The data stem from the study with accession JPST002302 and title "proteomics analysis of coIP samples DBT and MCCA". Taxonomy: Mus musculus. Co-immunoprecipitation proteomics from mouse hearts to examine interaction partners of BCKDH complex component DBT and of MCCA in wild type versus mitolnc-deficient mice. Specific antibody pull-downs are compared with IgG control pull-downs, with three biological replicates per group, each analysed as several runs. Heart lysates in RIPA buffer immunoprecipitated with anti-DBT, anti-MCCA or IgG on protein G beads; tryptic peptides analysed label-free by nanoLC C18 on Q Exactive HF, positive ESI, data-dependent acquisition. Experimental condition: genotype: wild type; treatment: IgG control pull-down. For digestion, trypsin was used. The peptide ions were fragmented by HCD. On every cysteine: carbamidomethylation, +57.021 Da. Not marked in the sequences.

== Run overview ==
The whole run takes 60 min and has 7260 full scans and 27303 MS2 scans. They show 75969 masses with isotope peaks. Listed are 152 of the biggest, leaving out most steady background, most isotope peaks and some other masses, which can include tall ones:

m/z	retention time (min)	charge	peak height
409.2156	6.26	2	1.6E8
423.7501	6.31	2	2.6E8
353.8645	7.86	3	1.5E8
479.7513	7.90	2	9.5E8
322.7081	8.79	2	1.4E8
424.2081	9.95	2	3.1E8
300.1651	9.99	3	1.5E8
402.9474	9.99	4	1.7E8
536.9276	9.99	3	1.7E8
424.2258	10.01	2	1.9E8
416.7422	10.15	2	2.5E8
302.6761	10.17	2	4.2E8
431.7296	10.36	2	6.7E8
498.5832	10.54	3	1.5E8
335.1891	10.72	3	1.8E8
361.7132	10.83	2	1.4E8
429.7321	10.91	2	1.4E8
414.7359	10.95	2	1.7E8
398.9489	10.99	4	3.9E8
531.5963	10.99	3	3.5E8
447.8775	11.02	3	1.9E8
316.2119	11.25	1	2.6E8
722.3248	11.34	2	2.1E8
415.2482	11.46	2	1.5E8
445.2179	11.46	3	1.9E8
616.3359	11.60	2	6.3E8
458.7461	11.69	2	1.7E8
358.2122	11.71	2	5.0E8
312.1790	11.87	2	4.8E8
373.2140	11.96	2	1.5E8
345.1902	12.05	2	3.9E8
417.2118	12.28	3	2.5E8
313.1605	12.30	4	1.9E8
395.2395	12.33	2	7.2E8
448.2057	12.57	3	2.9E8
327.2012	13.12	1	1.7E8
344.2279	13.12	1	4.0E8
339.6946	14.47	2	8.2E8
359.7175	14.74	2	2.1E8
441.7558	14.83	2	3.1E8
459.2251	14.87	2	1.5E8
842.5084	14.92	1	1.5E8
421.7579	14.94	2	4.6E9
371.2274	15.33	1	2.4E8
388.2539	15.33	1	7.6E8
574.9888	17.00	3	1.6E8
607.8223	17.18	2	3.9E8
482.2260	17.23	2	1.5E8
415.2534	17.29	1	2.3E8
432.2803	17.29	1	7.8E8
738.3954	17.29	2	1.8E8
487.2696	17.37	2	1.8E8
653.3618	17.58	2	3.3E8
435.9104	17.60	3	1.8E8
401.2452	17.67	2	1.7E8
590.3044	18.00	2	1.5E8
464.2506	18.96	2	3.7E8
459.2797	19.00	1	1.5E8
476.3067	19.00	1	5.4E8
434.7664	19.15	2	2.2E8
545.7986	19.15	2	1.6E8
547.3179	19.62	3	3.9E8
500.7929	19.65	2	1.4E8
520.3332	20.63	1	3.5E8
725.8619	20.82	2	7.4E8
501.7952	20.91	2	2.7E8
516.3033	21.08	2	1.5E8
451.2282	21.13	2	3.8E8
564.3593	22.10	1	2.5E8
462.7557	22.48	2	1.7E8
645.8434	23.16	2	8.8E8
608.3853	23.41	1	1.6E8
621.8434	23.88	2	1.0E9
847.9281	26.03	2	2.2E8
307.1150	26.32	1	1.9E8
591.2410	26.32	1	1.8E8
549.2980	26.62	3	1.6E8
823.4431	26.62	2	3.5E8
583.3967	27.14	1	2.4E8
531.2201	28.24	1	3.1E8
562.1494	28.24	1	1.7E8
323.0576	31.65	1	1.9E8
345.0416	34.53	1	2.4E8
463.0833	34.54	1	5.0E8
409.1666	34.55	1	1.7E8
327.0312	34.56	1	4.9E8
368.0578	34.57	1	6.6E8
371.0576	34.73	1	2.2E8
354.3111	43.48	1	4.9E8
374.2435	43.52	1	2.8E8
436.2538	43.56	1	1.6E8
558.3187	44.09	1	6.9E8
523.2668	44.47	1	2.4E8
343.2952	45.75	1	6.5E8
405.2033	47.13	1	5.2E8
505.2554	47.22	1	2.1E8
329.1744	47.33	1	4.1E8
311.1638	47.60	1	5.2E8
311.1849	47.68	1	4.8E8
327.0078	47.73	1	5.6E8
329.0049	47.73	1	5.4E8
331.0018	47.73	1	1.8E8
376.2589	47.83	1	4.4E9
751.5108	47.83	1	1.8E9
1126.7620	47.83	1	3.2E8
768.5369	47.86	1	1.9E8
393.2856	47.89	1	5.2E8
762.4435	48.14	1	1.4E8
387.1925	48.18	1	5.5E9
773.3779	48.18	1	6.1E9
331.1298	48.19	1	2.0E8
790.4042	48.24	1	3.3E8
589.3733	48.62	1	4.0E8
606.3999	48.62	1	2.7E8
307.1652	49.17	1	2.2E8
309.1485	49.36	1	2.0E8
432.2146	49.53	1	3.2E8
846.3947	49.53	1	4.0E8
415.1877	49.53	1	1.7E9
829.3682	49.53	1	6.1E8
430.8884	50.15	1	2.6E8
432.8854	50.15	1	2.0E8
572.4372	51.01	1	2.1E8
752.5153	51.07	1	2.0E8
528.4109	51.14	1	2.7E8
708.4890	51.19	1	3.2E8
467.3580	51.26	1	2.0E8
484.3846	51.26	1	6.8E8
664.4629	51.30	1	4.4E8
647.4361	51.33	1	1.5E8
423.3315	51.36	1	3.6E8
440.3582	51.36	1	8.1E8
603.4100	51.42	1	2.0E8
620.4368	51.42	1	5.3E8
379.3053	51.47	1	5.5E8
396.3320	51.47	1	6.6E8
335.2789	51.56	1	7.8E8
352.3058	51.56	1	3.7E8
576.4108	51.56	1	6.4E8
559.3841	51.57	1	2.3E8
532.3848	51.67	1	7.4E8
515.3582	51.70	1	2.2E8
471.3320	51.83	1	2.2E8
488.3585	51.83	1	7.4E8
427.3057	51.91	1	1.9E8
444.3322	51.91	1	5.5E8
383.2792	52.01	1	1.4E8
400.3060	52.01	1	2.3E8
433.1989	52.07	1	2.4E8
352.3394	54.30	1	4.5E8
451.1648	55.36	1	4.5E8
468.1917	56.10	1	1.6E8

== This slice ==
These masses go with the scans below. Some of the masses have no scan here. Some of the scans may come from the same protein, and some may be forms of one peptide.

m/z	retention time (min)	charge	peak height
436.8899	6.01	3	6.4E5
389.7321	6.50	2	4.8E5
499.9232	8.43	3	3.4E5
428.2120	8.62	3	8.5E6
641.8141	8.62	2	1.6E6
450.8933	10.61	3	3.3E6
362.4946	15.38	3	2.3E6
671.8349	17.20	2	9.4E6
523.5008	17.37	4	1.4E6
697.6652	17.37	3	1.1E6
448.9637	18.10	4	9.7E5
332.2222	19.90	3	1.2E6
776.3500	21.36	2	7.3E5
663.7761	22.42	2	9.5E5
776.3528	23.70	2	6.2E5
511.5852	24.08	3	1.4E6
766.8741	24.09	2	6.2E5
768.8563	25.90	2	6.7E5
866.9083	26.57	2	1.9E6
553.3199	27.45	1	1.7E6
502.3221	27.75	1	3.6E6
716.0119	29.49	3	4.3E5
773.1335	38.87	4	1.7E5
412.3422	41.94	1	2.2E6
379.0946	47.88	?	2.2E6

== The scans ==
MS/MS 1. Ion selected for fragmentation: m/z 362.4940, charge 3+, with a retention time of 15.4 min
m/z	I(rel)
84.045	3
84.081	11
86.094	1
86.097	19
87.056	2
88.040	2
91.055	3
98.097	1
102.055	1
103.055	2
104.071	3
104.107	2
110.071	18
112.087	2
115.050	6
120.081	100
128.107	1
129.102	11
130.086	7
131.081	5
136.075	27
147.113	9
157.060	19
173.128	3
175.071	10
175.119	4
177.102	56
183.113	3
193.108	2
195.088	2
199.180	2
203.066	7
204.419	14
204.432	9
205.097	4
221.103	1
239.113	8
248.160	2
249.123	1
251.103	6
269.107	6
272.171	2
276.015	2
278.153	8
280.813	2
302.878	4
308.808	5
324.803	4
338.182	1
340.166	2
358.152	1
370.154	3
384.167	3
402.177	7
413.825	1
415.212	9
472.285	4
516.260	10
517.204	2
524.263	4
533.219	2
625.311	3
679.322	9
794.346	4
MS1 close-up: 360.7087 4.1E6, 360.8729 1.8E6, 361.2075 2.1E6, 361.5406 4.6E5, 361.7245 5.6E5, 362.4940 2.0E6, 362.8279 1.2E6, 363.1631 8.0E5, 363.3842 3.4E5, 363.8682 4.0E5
Annotated peaks: 147.113 -> y1; 278.153 -> y2; 415.212 -> y3; 516.260 -> y4; 679.322 -> y5; 340.166 -> y5(2+); 794.346 -> y6; 205.097 -> b2; 129.102 -> y1-H2O; 130.086 -> y1-NH3; 177.102 -> a2; 175.071 -> SD-CO internal; 203.066 -> SD internal; 221.103 -> TH-H2O internal; 239.113 -> TH internal; 269.107 -> HM internal; 370.154 -> THM internal; 384.167 -> YTH-H2O internal; 402.177 -> YTH internal; 517.204 -> DYTH internal; 533.219 -> YTHM internal; 84.081 -> immonium K-NH3; 88.040 -> immonium D; 110.071 -> immonium H; 120.081 -> immonium F; 136.075 -> immonium Y
Candidates, best first: {"GFSDYTHMK": "secure"}
Protein: Nebulette (Nebl, B7ZCI2)

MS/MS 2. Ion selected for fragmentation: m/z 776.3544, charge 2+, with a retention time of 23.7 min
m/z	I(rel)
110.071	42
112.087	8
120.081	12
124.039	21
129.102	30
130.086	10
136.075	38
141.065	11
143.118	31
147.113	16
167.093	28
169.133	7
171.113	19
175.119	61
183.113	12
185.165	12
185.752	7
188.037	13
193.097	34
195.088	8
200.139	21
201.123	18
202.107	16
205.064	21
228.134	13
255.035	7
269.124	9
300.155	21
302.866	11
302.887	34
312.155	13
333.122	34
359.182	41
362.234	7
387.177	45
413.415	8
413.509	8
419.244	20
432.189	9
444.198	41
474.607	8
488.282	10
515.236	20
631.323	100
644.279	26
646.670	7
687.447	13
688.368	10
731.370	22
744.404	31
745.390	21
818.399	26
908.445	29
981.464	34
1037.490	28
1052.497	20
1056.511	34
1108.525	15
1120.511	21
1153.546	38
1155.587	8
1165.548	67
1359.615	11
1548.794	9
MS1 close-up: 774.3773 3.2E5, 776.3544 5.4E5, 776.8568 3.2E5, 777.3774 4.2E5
Annotated peaks: 175.119 -> y1; 419.244 -> y3; 631.323 -> y5; 744.404 -> y6; 1120.511 -> y9; 205.064 -> b2; 333.122 -> b3; 432.189 -> b4; 1056.511 -> y9-CH4SO; 1155.587 -> y10-CH4SO; 141.065 -> b2-CH4SO; 269.124 -> b3-CH4SO; 112.087 -> immonium R-NH3
Candidates, best first: {"GM[+15.9949]QVNM[+15.9949]DIPDMLR": "secure"}
Protein: Nebulette (Nebl, B7ZCI2)
Another precursor seems to contribute: GLEVTAYSPLGSSDR (2+), giving 171.113 -> b2; 300.155 -> b3; 731.370 -> y7; 818.399 -> y8; 981.464 -> y9; 1052.497 -> y10; 1153.546 -> y11

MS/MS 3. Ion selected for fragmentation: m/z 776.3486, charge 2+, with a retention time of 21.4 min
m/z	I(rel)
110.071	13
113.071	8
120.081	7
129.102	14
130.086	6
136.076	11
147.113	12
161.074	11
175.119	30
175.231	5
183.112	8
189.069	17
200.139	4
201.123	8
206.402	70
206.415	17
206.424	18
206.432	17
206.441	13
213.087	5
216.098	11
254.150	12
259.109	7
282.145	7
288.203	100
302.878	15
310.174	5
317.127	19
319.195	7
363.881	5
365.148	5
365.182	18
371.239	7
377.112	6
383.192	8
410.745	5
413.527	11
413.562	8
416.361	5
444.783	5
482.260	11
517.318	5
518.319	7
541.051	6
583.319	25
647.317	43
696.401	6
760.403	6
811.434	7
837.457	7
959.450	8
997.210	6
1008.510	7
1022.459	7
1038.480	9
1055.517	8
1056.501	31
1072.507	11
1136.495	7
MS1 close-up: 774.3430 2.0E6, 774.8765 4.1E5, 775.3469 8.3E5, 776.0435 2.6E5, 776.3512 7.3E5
Annotated peaks: 175.119 -> y1; 288.203 -> y2; 647.317 -> y5; 760.403 -> y6; 1022.459 -> y8; 189.069 -> b2; 317.127 -> b3; 371.239 -> y3-CH4SO; 583.319 -> y5-CH4SO; 696.401 -> y6-CH4SO; 811.434 -> y7-CH4SO; 1072.507 -> y9-CH4SO; 161.074 -> a2; 377.112 -> NM[+15.9949]D internal
Candidates, best first: {"GMQVNM[+15.9949]DIPDM[+15.9949]LR": "secure"}
Protein: Nebulette (Nebl, B7ZCI2)

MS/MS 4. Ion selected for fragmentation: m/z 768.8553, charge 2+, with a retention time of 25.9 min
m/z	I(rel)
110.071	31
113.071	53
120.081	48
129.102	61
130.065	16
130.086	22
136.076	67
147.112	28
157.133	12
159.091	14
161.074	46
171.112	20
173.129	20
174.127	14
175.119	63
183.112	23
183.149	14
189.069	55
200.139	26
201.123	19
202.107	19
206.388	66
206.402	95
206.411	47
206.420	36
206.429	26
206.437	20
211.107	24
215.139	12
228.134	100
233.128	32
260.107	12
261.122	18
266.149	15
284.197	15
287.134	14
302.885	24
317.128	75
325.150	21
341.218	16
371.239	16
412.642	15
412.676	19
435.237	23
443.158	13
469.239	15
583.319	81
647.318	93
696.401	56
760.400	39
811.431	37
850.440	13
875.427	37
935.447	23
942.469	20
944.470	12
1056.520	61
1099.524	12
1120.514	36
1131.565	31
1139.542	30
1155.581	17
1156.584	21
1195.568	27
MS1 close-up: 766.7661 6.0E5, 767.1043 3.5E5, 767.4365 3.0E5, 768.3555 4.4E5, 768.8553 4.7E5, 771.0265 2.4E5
Annotated peaks: 175.119 -> y1; 435.237 -> y3; 647.318 -> y5; 760.400 -> y6; 875.427 -> y7; 1120.514 -> y9; 189.069 -> b2; 317.128 -> b3; 371.239 -> y3-CH4SO; 583.319 -> y5-CH4SO; 696.401 -> y6-CH4SO; 811.431 -> y7-CH4SO; 942.469 -> y8-CH4SO; 1056.520 -> y9-CH4SO; 1155.581 -> y10-CH4SO; 161.074 -> a2; 1156.584 -> y10-CH4SO iso1
Candidates, best first: {"GMQVNMDIPDM[+15.9949]LR with an M+1 precursor": "secure"}
Protein: Nebulette (Nebl, B7ZCI2)

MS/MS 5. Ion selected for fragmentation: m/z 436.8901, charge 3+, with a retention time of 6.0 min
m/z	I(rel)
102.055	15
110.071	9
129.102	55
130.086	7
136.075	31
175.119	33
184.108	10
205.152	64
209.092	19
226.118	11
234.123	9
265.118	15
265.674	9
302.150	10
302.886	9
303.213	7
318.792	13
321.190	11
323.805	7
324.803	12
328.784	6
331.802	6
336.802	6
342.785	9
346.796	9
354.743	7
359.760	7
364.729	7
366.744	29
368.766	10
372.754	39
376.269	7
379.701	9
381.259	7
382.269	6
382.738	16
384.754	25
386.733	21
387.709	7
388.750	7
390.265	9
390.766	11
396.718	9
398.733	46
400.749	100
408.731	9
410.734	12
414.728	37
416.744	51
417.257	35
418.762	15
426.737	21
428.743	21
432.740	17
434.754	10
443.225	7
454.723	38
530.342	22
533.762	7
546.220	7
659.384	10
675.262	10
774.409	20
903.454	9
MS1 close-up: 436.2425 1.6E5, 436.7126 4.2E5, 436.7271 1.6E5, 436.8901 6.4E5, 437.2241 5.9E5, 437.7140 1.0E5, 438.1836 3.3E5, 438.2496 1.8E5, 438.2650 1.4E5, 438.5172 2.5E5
Annotated peaks: 175.119 -> y1; 303.213 -> y2; 417.257 -> y3; 530.342 -> y4; 265.674 -> y4(2+); 659.384 -> y5; 774.409 -> y6; 387.709 -> y6(2+); 903.454 -> y7; 533.762 -> y8(2+); 321.190 -> y5-H2O(2+); 443.225 -> y7-H2O(2+); 226.118 -> b2-NH3; 102.055 -> immonium E; 136.075 -> immonium Y
Candidates, best first: {"NKYEDEINKR": "secure"}
Protein: Keratin, type II cytoskeletal 1 (KRT1, P04264, Homo sapiens) (or a close relative), a common contaminant

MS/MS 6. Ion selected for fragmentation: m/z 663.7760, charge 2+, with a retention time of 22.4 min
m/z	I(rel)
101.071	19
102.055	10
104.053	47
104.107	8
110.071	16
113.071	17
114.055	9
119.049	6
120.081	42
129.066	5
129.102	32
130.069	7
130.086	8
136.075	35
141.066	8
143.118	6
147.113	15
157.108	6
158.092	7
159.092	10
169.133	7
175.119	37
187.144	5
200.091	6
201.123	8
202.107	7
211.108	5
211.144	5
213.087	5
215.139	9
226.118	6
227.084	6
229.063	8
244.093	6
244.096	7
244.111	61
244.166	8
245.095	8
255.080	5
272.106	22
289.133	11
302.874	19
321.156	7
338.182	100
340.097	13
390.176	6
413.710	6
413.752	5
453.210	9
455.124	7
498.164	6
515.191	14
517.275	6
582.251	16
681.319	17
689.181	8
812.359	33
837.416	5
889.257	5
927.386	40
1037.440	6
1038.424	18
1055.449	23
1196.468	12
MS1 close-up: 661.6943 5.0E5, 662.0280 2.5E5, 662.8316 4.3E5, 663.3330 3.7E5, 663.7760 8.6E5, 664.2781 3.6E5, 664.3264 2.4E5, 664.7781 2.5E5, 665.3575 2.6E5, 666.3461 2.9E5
Annotated peaks: 175.119 -> y1; 338.182 -> y2; 453.210 -> y3; 582.251 -> y4; 681.319 -> y5; 812.359 -> y6; 927.386 -> y7; 1055.449 -> y8; 141.066 -> b1; 272.106 -> b2; 515.191 -> b4; 157.108 -> y1-H2O; 158.092 -> y1-NH3; 321.156 -> y2-NH3; 1037.440 -> y8-H2O; 1038.424 -> y8-NH3; 255.080 -> b2-NH3; 498.164 -> b4-NH3; 113.071 -> a1; 244.111 -> a2; 244.093 -> QD internal; 101.071 -> immonium Q; 102.055 -> immonium E; 104.053 -> immonium M; 136.075 -> immonium Y
Candidates, best first: {"[+26.0157]-NMQDMVEDYR": "favoured"}
Protein: Keratin, type II cytoskeletal 1 (KRT1, P04264, Homo sapiens) (or a close relative), a common contaminant, if the peptide is right

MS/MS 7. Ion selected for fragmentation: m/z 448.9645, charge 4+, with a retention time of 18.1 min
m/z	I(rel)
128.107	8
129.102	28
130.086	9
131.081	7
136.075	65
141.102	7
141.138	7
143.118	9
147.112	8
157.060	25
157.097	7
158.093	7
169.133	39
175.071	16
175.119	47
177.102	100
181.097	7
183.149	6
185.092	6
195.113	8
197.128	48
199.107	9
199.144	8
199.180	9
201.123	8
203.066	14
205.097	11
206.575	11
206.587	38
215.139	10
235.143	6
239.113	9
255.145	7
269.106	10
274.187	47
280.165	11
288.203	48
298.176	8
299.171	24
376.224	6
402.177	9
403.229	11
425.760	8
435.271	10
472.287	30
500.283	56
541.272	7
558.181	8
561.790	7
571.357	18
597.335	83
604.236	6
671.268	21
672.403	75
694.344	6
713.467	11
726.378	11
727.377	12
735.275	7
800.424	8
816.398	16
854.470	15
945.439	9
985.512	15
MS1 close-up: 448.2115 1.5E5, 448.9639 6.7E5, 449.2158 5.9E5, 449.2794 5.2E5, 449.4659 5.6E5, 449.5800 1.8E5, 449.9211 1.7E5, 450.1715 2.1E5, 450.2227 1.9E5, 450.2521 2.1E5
Against scan 1, the neutral mass is about 707.37 Da heavier. The peaks in common include scan 1's b2. Shifted by that mass: scan 1's y1 to 854.470 (y7 here), y2 to 985.512 (y8 here).
Annotated peaks: 175.119 -> y1; 274.187 -> y2; 403.229 -> y3; 500.283 -> y4; 597.335 -> y5; 299.171 -> y5(2+); 726.378 -> y6; 854.470 -> y7; 985.512 -> y8; 561.790 -> y9(2+); 205.097 -> b2; 671.268 -> b6; 158.093 -> y1-NH3; 177.102 -> a2; 175.071 -> SD-CO internal; 195.113 -> PP internal; 203.066 -> SD internal; 239.113 -> TH internal; 269.106 -> HM internal; 402.177 -> YTH internal; 136.075 -> immonium Y
Candidates, best first: {"GFSDYTHMKEPPEVR": "secure"}
Protein: Nebulette (Nebl, B7ZCI2)

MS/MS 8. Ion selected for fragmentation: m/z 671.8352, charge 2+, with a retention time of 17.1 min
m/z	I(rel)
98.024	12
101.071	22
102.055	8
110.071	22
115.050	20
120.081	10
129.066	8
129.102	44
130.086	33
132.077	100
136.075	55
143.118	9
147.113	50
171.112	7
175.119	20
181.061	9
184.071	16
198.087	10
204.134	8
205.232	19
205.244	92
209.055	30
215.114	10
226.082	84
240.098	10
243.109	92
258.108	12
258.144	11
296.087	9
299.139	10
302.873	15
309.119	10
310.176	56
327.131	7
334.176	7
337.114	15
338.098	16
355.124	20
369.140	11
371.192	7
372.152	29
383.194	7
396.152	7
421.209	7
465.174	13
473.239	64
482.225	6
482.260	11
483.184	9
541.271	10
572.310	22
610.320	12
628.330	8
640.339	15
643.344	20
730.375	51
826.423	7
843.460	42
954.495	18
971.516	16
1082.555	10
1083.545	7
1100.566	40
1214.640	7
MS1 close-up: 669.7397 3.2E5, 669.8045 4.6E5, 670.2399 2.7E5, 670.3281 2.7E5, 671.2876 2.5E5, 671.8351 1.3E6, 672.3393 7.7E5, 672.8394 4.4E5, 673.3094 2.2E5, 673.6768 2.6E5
Annotated peaks: 147.113 -> y1; 310.176 -> y2; 473.239 -> y3; 572.310 -> y4; 643.344 -> y5; 730.375 -> y6; 843.460 -> y7; 971.516 -> y8; 1100.566 -> y9; 243.109 -> b2; 372.152 -> b3; 129.102 -> y1-H2O; 130.086 -> y1-NH3; 954.495 -> y8-NH3; 1082.555 -> y9-H2O; 226.082 -> b2-NH3; 355.124 -> b3-NH3; 483.184 -> b4-NH3; 215.114 -> a2; 143.118 -> AV-CO internal; 171.112 -> AV internal; 240.098 -> QE-H2O internal; 258.108 -> QE internal; 258.144 -> SAV internal; 334.176 -> AVY internal; 371.192 -> EQL internal; 421.209 -> SAVY internal; 101.071 -> immonium Q; 102.055 -> immonium E; 136.075 -> immonium Y
Candidates, best first: {"NQEQLSAVYYK": "secure"}
Protein: a variant or close relative of Nebulette (Nebl, B7ZCI2)

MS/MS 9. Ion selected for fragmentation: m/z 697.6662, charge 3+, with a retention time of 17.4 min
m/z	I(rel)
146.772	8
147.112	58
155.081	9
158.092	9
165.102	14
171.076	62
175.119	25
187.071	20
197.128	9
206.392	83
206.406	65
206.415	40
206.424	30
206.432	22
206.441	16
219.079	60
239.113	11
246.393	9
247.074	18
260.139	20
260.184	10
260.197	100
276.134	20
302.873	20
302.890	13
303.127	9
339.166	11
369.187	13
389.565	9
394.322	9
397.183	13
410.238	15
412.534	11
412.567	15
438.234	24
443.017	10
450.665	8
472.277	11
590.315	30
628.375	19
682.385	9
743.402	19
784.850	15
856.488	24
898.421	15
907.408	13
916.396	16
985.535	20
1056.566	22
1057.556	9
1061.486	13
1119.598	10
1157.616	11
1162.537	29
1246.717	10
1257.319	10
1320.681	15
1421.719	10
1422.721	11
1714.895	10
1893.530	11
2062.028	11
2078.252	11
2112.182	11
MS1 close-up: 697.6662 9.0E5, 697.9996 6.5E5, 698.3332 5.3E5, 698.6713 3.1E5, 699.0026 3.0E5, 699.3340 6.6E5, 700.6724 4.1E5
Annotated peaks: 147.112 -> y1; 260.197 -> y2; 472.277 -> y4; 628.375 -> y5; 743.402 -> y6; 856.488 -> y7; 985.535 -> y8; 1056.566 -> y9; 1157.616 -> y10; 1320.681 -> y11; 1421.719 -> y12; 247.074 -> b2; 916.396 -> b16(2+); 219.079 -> a2; 369.187 -> DRP internal; 397.183 -> GTHT internal; 1422.721 -> y12 iso1
Candidates, best first: {"DMQGTHTYTAELDRPDIK": "secure"}
Protein: Nebulette (Nebl, B7ZCI2)

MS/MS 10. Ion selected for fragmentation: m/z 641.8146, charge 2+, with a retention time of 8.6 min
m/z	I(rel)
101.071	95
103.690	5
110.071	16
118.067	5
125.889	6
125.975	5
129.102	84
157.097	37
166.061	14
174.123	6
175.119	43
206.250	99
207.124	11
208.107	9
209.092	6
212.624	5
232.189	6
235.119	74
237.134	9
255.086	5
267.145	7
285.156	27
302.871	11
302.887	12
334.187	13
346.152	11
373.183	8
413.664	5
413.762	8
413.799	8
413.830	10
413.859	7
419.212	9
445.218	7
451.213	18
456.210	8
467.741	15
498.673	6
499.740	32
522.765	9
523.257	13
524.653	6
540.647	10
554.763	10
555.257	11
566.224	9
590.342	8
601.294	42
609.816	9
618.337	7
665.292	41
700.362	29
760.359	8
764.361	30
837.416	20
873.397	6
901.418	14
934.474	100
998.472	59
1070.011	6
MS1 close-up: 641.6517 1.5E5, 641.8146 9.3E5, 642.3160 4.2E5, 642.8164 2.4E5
Annotated peaks: 175.119 -> y1; 566.224 -> y4; 665.292 -> y5; 764.361 -> y6; 901.418 -> y7; 451.213 -> y7(2+); 998.472 -> y8; 499.740 -> y8(2+); 157.097 -> b2; 285.156 -> b3; 618.337 -> b6; 554.763 -> b10(2+); 373.183 -> y3-CH4SO; 601.294 -> y5-CH4SO; 700.362 -> y6-CH4SO; 837.416 -> y7-CH4SO; 419.212 -> y7-CH4SO(2+); 934.474 -> y8-CH4SO; 467.741 -> y8-CH4SO(2+); 555.257 -> y9-NH3(2+); 267.145 -> b3-H2O; 129.102 -> a2; 590.342 -> a6; 609.816 -> parent-CH4SO(2+); 334.187 -> PHV internal; 101.071 -> immonium Q; 110.071 -> immonium H
Candidates, best first: {"GVQPHVVEM[+15.9949]DR": "secure"}
Protein: Nebulette (Nebl, B7ZCI2)

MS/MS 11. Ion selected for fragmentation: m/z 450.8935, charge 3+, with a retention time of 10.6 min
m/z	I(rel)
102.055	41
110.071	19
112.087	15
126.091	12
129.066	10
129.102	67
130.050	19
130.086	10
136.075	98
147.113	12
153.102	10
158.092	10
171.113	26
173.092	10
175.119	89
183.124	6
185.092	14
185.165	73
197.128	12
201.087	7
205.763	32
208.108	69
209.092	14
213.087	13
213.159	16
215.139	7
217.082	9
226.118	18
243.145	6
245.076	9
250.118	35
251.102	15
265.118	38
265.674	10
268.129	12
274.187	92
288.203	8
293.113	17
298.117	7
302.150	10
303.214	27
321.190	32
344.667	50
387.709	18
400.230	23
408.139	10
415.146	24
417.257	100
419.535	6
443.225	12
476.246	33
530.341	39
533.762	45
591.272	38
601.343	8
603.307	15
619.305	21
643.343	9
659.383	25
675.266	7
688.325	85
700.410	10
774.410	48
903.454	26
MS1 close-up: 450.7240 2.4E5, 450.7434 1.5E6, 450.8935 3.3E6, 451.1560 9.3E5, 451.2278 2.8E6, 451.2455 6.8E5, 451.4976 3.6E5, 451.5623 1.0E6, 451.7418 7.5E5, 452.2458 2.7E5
Against scan 5, this peptide measures about 42.01 Da heavier. Recurring here: that scan's y3, y4, y4(2+), y5, y6, y6(2+), y7 and y8(2+).
Annotated peaks: 175.119 -> y1; 303.214 -> y2; 417.257 -> y3; 530.341 -> y4; 265.674 -> y4(2+); 659.383 -> y5; 774.410 -> y6; 387.709 -> y6(2+); 903.454 -> y7; 533.762 -> y8(2+); 158.092 -> y1-NH3; 400.230 -> y3-NH3; 321.190 -> y5-H2O(2+); 443.225 -> y7-H2O(2+); 268.129 -> b2-NH3; 675.266 -> b5-NH3; 129.066 -> a1; 408.139 -> YED internal; 102.055 -> immonium E; 112.087 -> immonium R-NH3; 136.075 -> immonium Y
Candidates, best first: {"[+42.0106]-NKYEDEINKR": "probable"}
Protein: Keratin, type II cytoskeletal 1 (KRT1, P04264, Homo sapiens) (or a close relative), a common contaminant

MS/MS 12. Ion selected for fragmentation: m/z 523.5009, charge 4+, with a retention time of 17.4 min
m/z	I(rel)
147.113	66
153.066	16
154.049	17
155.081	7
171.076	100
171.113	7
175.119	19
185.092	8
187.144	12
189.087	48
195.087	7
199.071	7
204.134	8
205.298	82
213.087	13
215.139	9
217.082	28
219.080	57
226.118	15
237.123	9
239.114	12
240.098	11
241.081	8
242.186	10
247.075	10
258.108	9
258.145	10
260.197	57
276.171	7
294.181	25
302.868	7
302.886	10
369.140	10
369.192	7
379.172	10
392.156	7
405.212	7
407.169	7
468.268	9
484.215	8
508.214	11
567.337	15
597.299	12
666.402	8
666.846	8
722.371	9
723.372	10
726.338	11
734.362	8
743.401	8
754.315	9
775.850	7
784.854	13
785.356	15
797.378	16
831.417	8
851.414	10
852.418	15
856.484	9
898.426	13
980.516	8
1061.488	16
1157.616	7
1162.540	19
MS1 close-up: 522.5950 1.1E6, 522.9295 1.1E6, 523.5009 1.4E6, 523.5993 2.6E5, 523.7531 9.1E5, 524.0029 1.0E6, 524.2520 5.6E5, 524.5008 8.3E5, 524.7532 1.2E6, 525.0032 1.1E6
Same neutral mass as scan 9, at another charge and at about the same time. Recurring here: that scan's b2, y1, y2, y6, y7 and y10.
Annotated peaks: 147.113 -> y1; 260.197 -> y2; 743.401 -> y6; 856.484 -> y7; 1157.616 -> y10; 247.075 -> b2; 242.186 -> y2-H2O; 219.080 -> a2; 484.215 -> DRPD internal
Candidates, best first: {"DMQGTHTYTAELDRPDIK": "probable"}
Protein: Nebulette (Nebl, B7ZCI2)

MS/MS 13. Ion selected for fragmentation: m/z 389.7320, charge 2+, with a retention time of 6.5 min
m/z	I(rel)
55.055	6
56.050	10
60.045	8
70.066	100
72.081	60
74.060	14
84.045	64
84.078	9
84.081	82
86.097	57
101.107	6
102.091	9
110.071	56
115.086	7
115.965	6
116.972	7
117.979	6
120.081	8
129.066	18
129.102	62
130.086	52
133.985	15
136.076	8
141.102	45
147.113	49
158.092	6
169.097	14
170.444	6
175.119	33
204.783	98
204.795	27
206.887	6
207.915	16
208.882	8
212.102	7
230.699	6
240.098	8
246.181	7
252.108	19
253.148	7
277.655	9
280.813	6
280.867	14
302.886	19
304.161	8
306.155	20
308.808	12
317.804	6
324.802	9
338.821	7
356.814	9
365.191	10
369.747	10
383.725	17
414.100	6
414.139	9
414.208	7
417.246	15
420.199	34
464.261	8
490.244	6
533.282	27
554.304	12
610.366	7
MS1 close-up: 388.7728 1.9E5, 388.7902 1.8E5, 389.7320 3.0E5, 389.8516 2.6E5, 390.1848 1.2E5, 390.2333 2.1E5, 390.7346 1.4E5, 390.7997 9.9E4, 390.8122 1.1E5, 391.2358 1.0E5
Annotated peaks: 147.113 -> y1; 246.181 -> y2; 610.366 -> y5; 169.097 -> b2; 306.155 -> b3; 420.199 -> b4; 533.282 -> b5; 129.102 -> y1-H2O; 130.086 -> y1-NH3; 70.066 -> a1; 141.102 -> a2; 252.108 -> HN internal; 365.191 -> HNL internal; 464.261 -> HNLV internal; 72.081 -> immonium V; 84.081 -> immonium K-NH3; 86.097 -> immonium L/I; 101.107 -> immonium K; 110.071 -> immonium H
Candidates, best first: {"[+26.0157]-AAHNLVK": "favoured"}
Protein: ATP-dependent 6-phosphofructokinase, muscle type (Pfkm, P47857), if the peptide is right

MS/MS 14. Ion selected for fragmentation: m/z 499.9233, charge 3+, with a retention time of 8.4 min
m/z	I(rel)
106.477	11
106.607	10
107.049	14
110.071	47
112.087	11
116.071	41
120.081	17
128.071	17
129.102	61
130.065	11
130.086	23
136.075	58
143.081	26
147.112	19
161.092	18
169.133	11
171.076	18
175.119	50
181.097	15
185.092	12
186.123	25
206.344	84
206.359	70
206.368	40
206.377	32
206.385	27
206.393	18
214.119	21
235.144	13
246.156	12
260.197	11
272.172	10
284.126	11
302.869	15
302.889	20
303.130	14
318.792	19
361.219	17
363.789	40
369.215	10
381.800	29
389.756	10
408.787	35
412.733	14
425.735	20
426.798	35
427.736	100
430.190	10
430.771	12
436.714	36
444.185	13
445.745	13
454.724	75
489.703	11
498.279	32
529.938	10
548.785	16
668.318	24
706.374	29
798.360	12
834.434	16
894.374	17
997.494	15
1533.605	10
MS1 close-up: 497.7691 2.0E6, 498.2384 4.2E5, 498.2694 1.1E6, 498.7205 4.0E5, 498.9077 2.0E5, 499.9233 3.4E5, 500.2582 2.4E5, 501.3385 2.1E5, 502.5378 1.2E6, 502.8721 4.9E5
Annotated peaks: 175.119 -> y1; 361.219 -> y3; 498.279 -> y4; 706.374 -> y6; 834.434 -> y7; 997.494 -> y8; 548.785 -> y9(2+); 303.130 -> b3; 171.076 -> b2-H2O; 161.092 -> a2; 110.071 -> immonium H; 112.087 -> immonium R-NH3; 136.075 -> immonium Y
Candidates, best first: {"STNVVYQAHHVSR": "secure"}
Protein: Bifunctional 3'-phosphoadenosine 5'-phosphosulfate synthase 2 (Papss2, O88428)

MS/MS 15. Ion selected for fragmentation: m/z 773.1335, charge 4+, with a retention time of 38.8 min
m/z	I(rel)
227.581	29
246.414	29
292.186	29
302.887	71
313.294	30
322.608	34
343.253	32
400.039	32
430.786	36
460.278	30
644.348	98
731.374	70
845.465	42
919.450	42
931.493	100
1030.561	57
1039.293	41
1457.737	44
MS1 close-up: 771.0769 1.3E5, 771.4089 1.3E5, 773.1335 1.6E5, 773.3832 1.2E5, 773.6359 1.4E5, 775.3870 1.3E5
Annotated peaks: 644.348 -> y6; 731.374 -> y7; 931.493 -> y9; 1030.561 -> y10; 1457.737 -> y14
Candidates, best first: {"MGVEAVM[+15.9949]ALLEGTPDTPACVVSLSGNQAVR with an M+1 precursor": "uncertain", "M[+15.9949]GVEAVMALLEGTPDTPACVVSLSGNQAVR with an M+1 precursor": "outside chance"}
Same sequence; the site is what is uncertain.
Protein: ATP-dependent 6-phosphofructokinase, muscle type (Pfkm, P47857), if the peptide is right

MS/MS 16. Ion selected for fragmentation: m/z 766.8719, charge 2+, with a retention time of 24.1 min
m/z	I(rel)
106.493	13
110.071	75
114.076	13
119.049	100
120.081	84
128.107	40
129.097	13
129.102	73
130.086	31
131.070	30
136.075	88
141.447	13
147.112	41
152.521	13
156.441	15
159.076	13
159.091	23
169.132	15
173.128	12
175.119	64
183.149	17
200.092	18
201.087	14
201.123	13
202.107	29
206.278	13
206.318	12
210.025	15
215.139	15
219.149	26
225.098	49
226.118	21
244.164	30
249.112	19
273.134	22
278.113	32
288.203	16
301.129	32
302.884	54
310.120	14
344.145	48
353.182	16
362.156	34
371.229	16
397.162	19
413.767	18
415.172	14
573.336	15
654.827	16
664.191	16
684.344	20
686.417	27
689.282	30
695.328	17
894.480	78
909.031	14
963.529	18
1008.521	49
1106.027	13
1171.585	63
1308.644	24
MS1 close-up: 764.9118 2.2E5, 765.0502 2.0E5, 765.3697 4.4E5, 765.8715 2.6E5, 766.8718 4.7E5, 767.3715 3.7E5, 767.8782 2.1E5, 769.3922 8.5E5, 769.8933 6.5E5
Annotated peaks: 175.119 -> y1; 684.344 -> y6; 894.480 -> y8; 1008.521 -> y9; 1171.585 -> y10; 1308.644 -> y11; 654.827 -> y11(2+); 225.098 -> b2; 362.156 -> b3; 344.145 -> b3-H2O; 415.172 -> HYN internal; 110.071 -> immonium H; 120.081 -> immonium F; 136.075 -> immonium Y
Candidates, best first: {"SHHYNPLGSAFFR": "secure"}
Protein: Nebulette (Nebl, B7ZCI2)

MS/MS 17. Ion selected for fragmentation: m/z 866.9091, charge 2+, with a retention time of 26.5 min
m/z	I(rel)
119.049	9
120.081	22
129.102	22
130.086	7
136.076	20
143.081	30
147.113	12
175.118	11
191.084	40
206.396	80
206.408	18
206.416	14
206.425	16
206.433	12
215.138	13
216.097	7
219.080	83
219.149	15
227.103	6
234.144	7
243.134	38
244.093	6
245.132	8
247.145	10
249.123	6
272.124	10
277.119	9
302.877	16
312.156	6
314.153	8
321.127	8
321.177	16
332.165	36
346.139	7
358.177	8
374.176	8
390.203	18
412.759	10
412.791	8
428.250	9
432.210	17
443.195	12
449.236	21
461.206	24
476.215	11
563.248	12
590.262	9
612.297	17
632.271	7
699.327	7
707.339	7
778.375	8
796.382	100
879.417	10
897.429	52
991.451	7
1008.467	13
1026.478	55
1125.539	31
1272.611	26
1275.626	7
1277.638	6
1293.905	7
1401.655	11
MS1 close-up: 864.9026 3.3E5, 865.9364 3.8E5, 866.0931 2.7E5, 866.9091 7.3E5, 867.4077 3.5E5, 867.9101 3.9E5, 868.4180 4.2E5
Annotated peaks: 147.113 -> y1; 234.144 -> y2; 321.177 -> y3; 449.236 -> y4; 612.297 -> y5; 699.327 -> y6; 796.382 -> y7; 897.429 -> y8; 1026.478 -> y9; 1125.539 -> y10; 1272.611 -> y11; 1401.655 -> y12; 219.080 -> b2; 332.165 -> b3; 461.206 -> b4; 707.339 -> b6; 129.102 -> y1-H2O; 130.086 -> y1-NH3; 432.210 -> y4-NH3; 778.375 -> y7-H2O; 879.417 -> y8-H2O; 1008.467 -> y9-H2O; 314.153 -> b3-H2O; 443.195 -> b4-H2O; 590.262 -> b5-H2O; 191.084 -> a2; 215.138 -> LE-CO internal; 216.097 -> QS internal; 219.149 -> FV-CO internal; 243.134 -> LE internal; 245.132 -> ML internal; 247.145 -> FV internal; 249.123 -> EF-CO internal; 277.119 -> EF internal; 374.176 -> MLE internal; 390.203 -> LEF internal; 476.215 -> PSYQ internal; 563.248 -> PSYQS internal; 120.081 -> immonium F; 136.076 -> immonium Y
Candidates, best first: {"SMLEFVETPSYQSSK": "secure"}
Protein: Nebulette (Nebl, B7ZCI2)

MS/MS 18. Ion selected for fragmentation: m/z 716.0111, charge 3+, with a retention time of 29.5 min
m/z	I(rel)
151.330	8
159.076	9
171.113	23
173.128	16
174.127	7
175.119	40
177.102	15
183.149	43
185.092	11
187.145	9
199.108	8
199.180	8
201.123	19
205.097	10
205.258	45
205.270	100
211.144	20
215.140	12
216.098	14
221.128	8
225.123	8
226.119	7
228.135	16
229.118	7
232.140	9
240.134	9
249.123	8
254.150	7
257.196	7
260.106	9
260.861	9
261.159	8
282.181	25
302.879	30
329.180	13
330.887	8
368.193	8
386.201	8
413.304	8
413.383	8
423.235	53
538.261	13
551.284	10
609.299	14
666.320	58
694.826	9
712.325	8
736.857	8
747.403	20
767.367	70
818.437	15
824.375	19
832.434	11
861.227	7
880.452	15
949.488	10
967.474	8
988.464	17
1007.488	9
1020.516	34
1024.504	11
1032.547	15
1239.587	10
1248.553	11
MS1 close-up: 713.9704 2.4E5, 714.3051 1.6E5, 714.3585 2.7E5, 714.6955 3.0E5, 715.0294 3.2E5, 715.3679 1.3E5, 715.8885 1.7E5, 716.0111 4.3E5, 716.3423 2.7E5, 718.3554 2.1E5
Annotated peaks: 175.119 -> y1; 423.235 -> y3; 538.261 -> y4; 609.299 -> y5; 666.320 -> y6; 767.367 -> y7; 880.452 -> y8; 1024.504 -> y10; 694.826 -> y14(2+); 824.375 -> y16(2+); 988.464 -> y19(2+); 171.113 -> b2; 386.201 -> b4; 254.150 -> b3-H2O; 368.193 -> b4-H2O; 1248.553 -> b13-H2O; 228.135 -> IGG internal; 329.180 -> ITN internal
Candidates, best first: {"GITNLCVIGGDGSLTGADTFR + a sodium ion in place of a proton (+21.982 Da) (site open)": "probable"}
Protein: ATP-dependent 6-phosphofructokinase, muscle type (Pfkm, P47857)

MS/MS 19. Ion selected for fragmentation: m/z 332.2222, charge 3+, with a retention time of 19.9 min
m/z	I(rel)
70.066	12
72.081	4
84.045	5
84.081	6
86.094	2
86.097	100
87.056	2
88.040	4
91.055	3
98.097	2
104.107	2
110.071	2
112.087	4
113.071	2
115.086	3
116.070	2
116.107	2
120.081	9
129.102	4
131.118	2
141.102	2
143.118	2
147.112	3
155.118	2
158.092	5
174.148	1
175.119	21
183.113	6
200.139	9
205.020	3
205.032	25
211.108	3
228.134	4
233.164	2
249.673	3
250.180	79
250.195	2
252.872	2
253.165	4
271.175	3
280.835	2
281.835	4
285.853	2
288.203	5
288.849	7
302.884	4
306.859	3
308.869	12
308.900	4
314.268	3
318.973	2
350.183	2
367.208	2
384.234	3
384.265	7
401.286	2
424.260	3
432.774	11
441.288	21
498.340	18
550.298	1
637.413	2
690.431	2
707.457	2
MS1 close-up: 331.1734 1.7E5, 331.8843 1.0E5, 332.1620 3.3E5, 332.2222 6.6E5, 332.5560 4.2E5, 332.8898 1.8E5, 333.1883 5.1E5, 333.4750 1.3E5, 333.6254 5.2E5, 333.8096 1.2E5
Annotated peaks: 175.119 -> y1; 288.203 -> y2; 401.286 -> y3; 498.340 -> y4; 249.673 -> y4(2+); 384.265 -> y6(2+); 441.288 -> y7(2+); 228.134 -> b2; 707.457 -> b6; 158.092 -> y1-NH3; 271.175 -> y2-NH3; 637.413 -> y5-NH3; 432.774 -> y7-NH3(2+); 211.108 -> b2-NH3; 690.431 -> b6-NH3; 200.139 -> a2; 384.234 -> NIR internal; 70.066 -> immonium P; 86.097 -> immonium L/I; 87.056 -> immonium N; 112.087 -> immonium R-NH3
Candidates, best first: {"LNIRPLLR": "secure"}
Protein: 116 kDa U5 small nuclear ribonucleoprotein component (Eftud2, O08810)

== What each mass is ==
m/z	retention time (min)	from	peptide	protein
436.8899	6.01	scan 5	NKYEDEINKR	KRT1 of Homo sapiens (or a close relative), a contaminant
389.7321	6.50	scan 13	[+26.0157]-AAHNLVK (uncertain)	Pfkm, if the peptide is right
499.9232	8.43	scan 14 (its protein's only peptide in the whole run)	STNVVYQAHHVSR	Papss2 (rests on one peptide)
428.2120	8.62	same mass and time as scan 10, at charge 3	GVQPHVVEM[+15.9949]DR	Nebl
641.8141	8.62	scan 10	GVQPHVVEM[+15.9949]DR	Nebl
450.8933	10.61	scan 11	[+42.0106]-NKYEDEINKR	KRT1 of Homo sapiens (or a close relative), a contaminant
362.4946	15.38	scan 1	GFSDYTHMK	Nebl
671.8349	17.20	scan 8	NQEQLSAVYYK	a variant or close relative of Nebl
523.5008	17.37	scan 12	DMQGTHTYTAELDRPDIK	Nebl
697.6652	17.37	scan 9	DMQGTHTYTAELDRPDIK	Nebl
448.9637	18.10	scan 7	GFSDYTHMKEPPEVR	Nebl
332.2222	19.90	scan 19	LNIRPLLR	Eftud2
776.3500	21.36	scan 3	GMQVNM[+15.9949]DIPDM[+15.9949]LR	Nebl
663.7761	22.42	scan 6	[+26.0157]-NMQDMVEDYR (uncertain)	KRT1 of Homo sapiens (or a close relative), a contaminant, if the peptide is right
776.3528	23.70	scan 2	GM[+15.9949]QVNM[+15.9949]DIPDMLR	Nebl
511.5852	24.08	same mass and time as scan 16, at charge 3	SHHYNPLGSAFFR	Nebl
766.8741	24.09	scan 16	SHHYNPLGSAFFR	Nebl
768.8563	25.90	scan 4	GMQVNMDIPDM[+15.9949]LR with an M+1 precursor	Nebl
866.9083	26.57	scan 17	SMLEFVETPSYQSSK	Nebl
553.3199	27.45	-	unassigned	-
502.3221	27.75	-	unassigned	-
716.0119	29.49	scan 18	GITNLCVIGGDGSLTGADTFR with a sodium ion in place of a proton (+21.982 Da) (unlocalised)	Pfkm
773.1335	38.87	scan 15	MGVEAVM[+15.9949]ALLEGTPDTPACVVSLSGNQAVR with an M+1 precursor (only a guess)	Pfkm, if the peptide is right
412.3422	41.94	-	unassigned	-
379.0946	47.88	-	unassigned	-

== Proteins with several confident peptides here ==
- Scans 1, 2, 3, 4, 7, 8, 9, 10, 12, 16 and 17: 8 peptides of Nebulette (Nebl, B7ZCI2) or of its close relatives.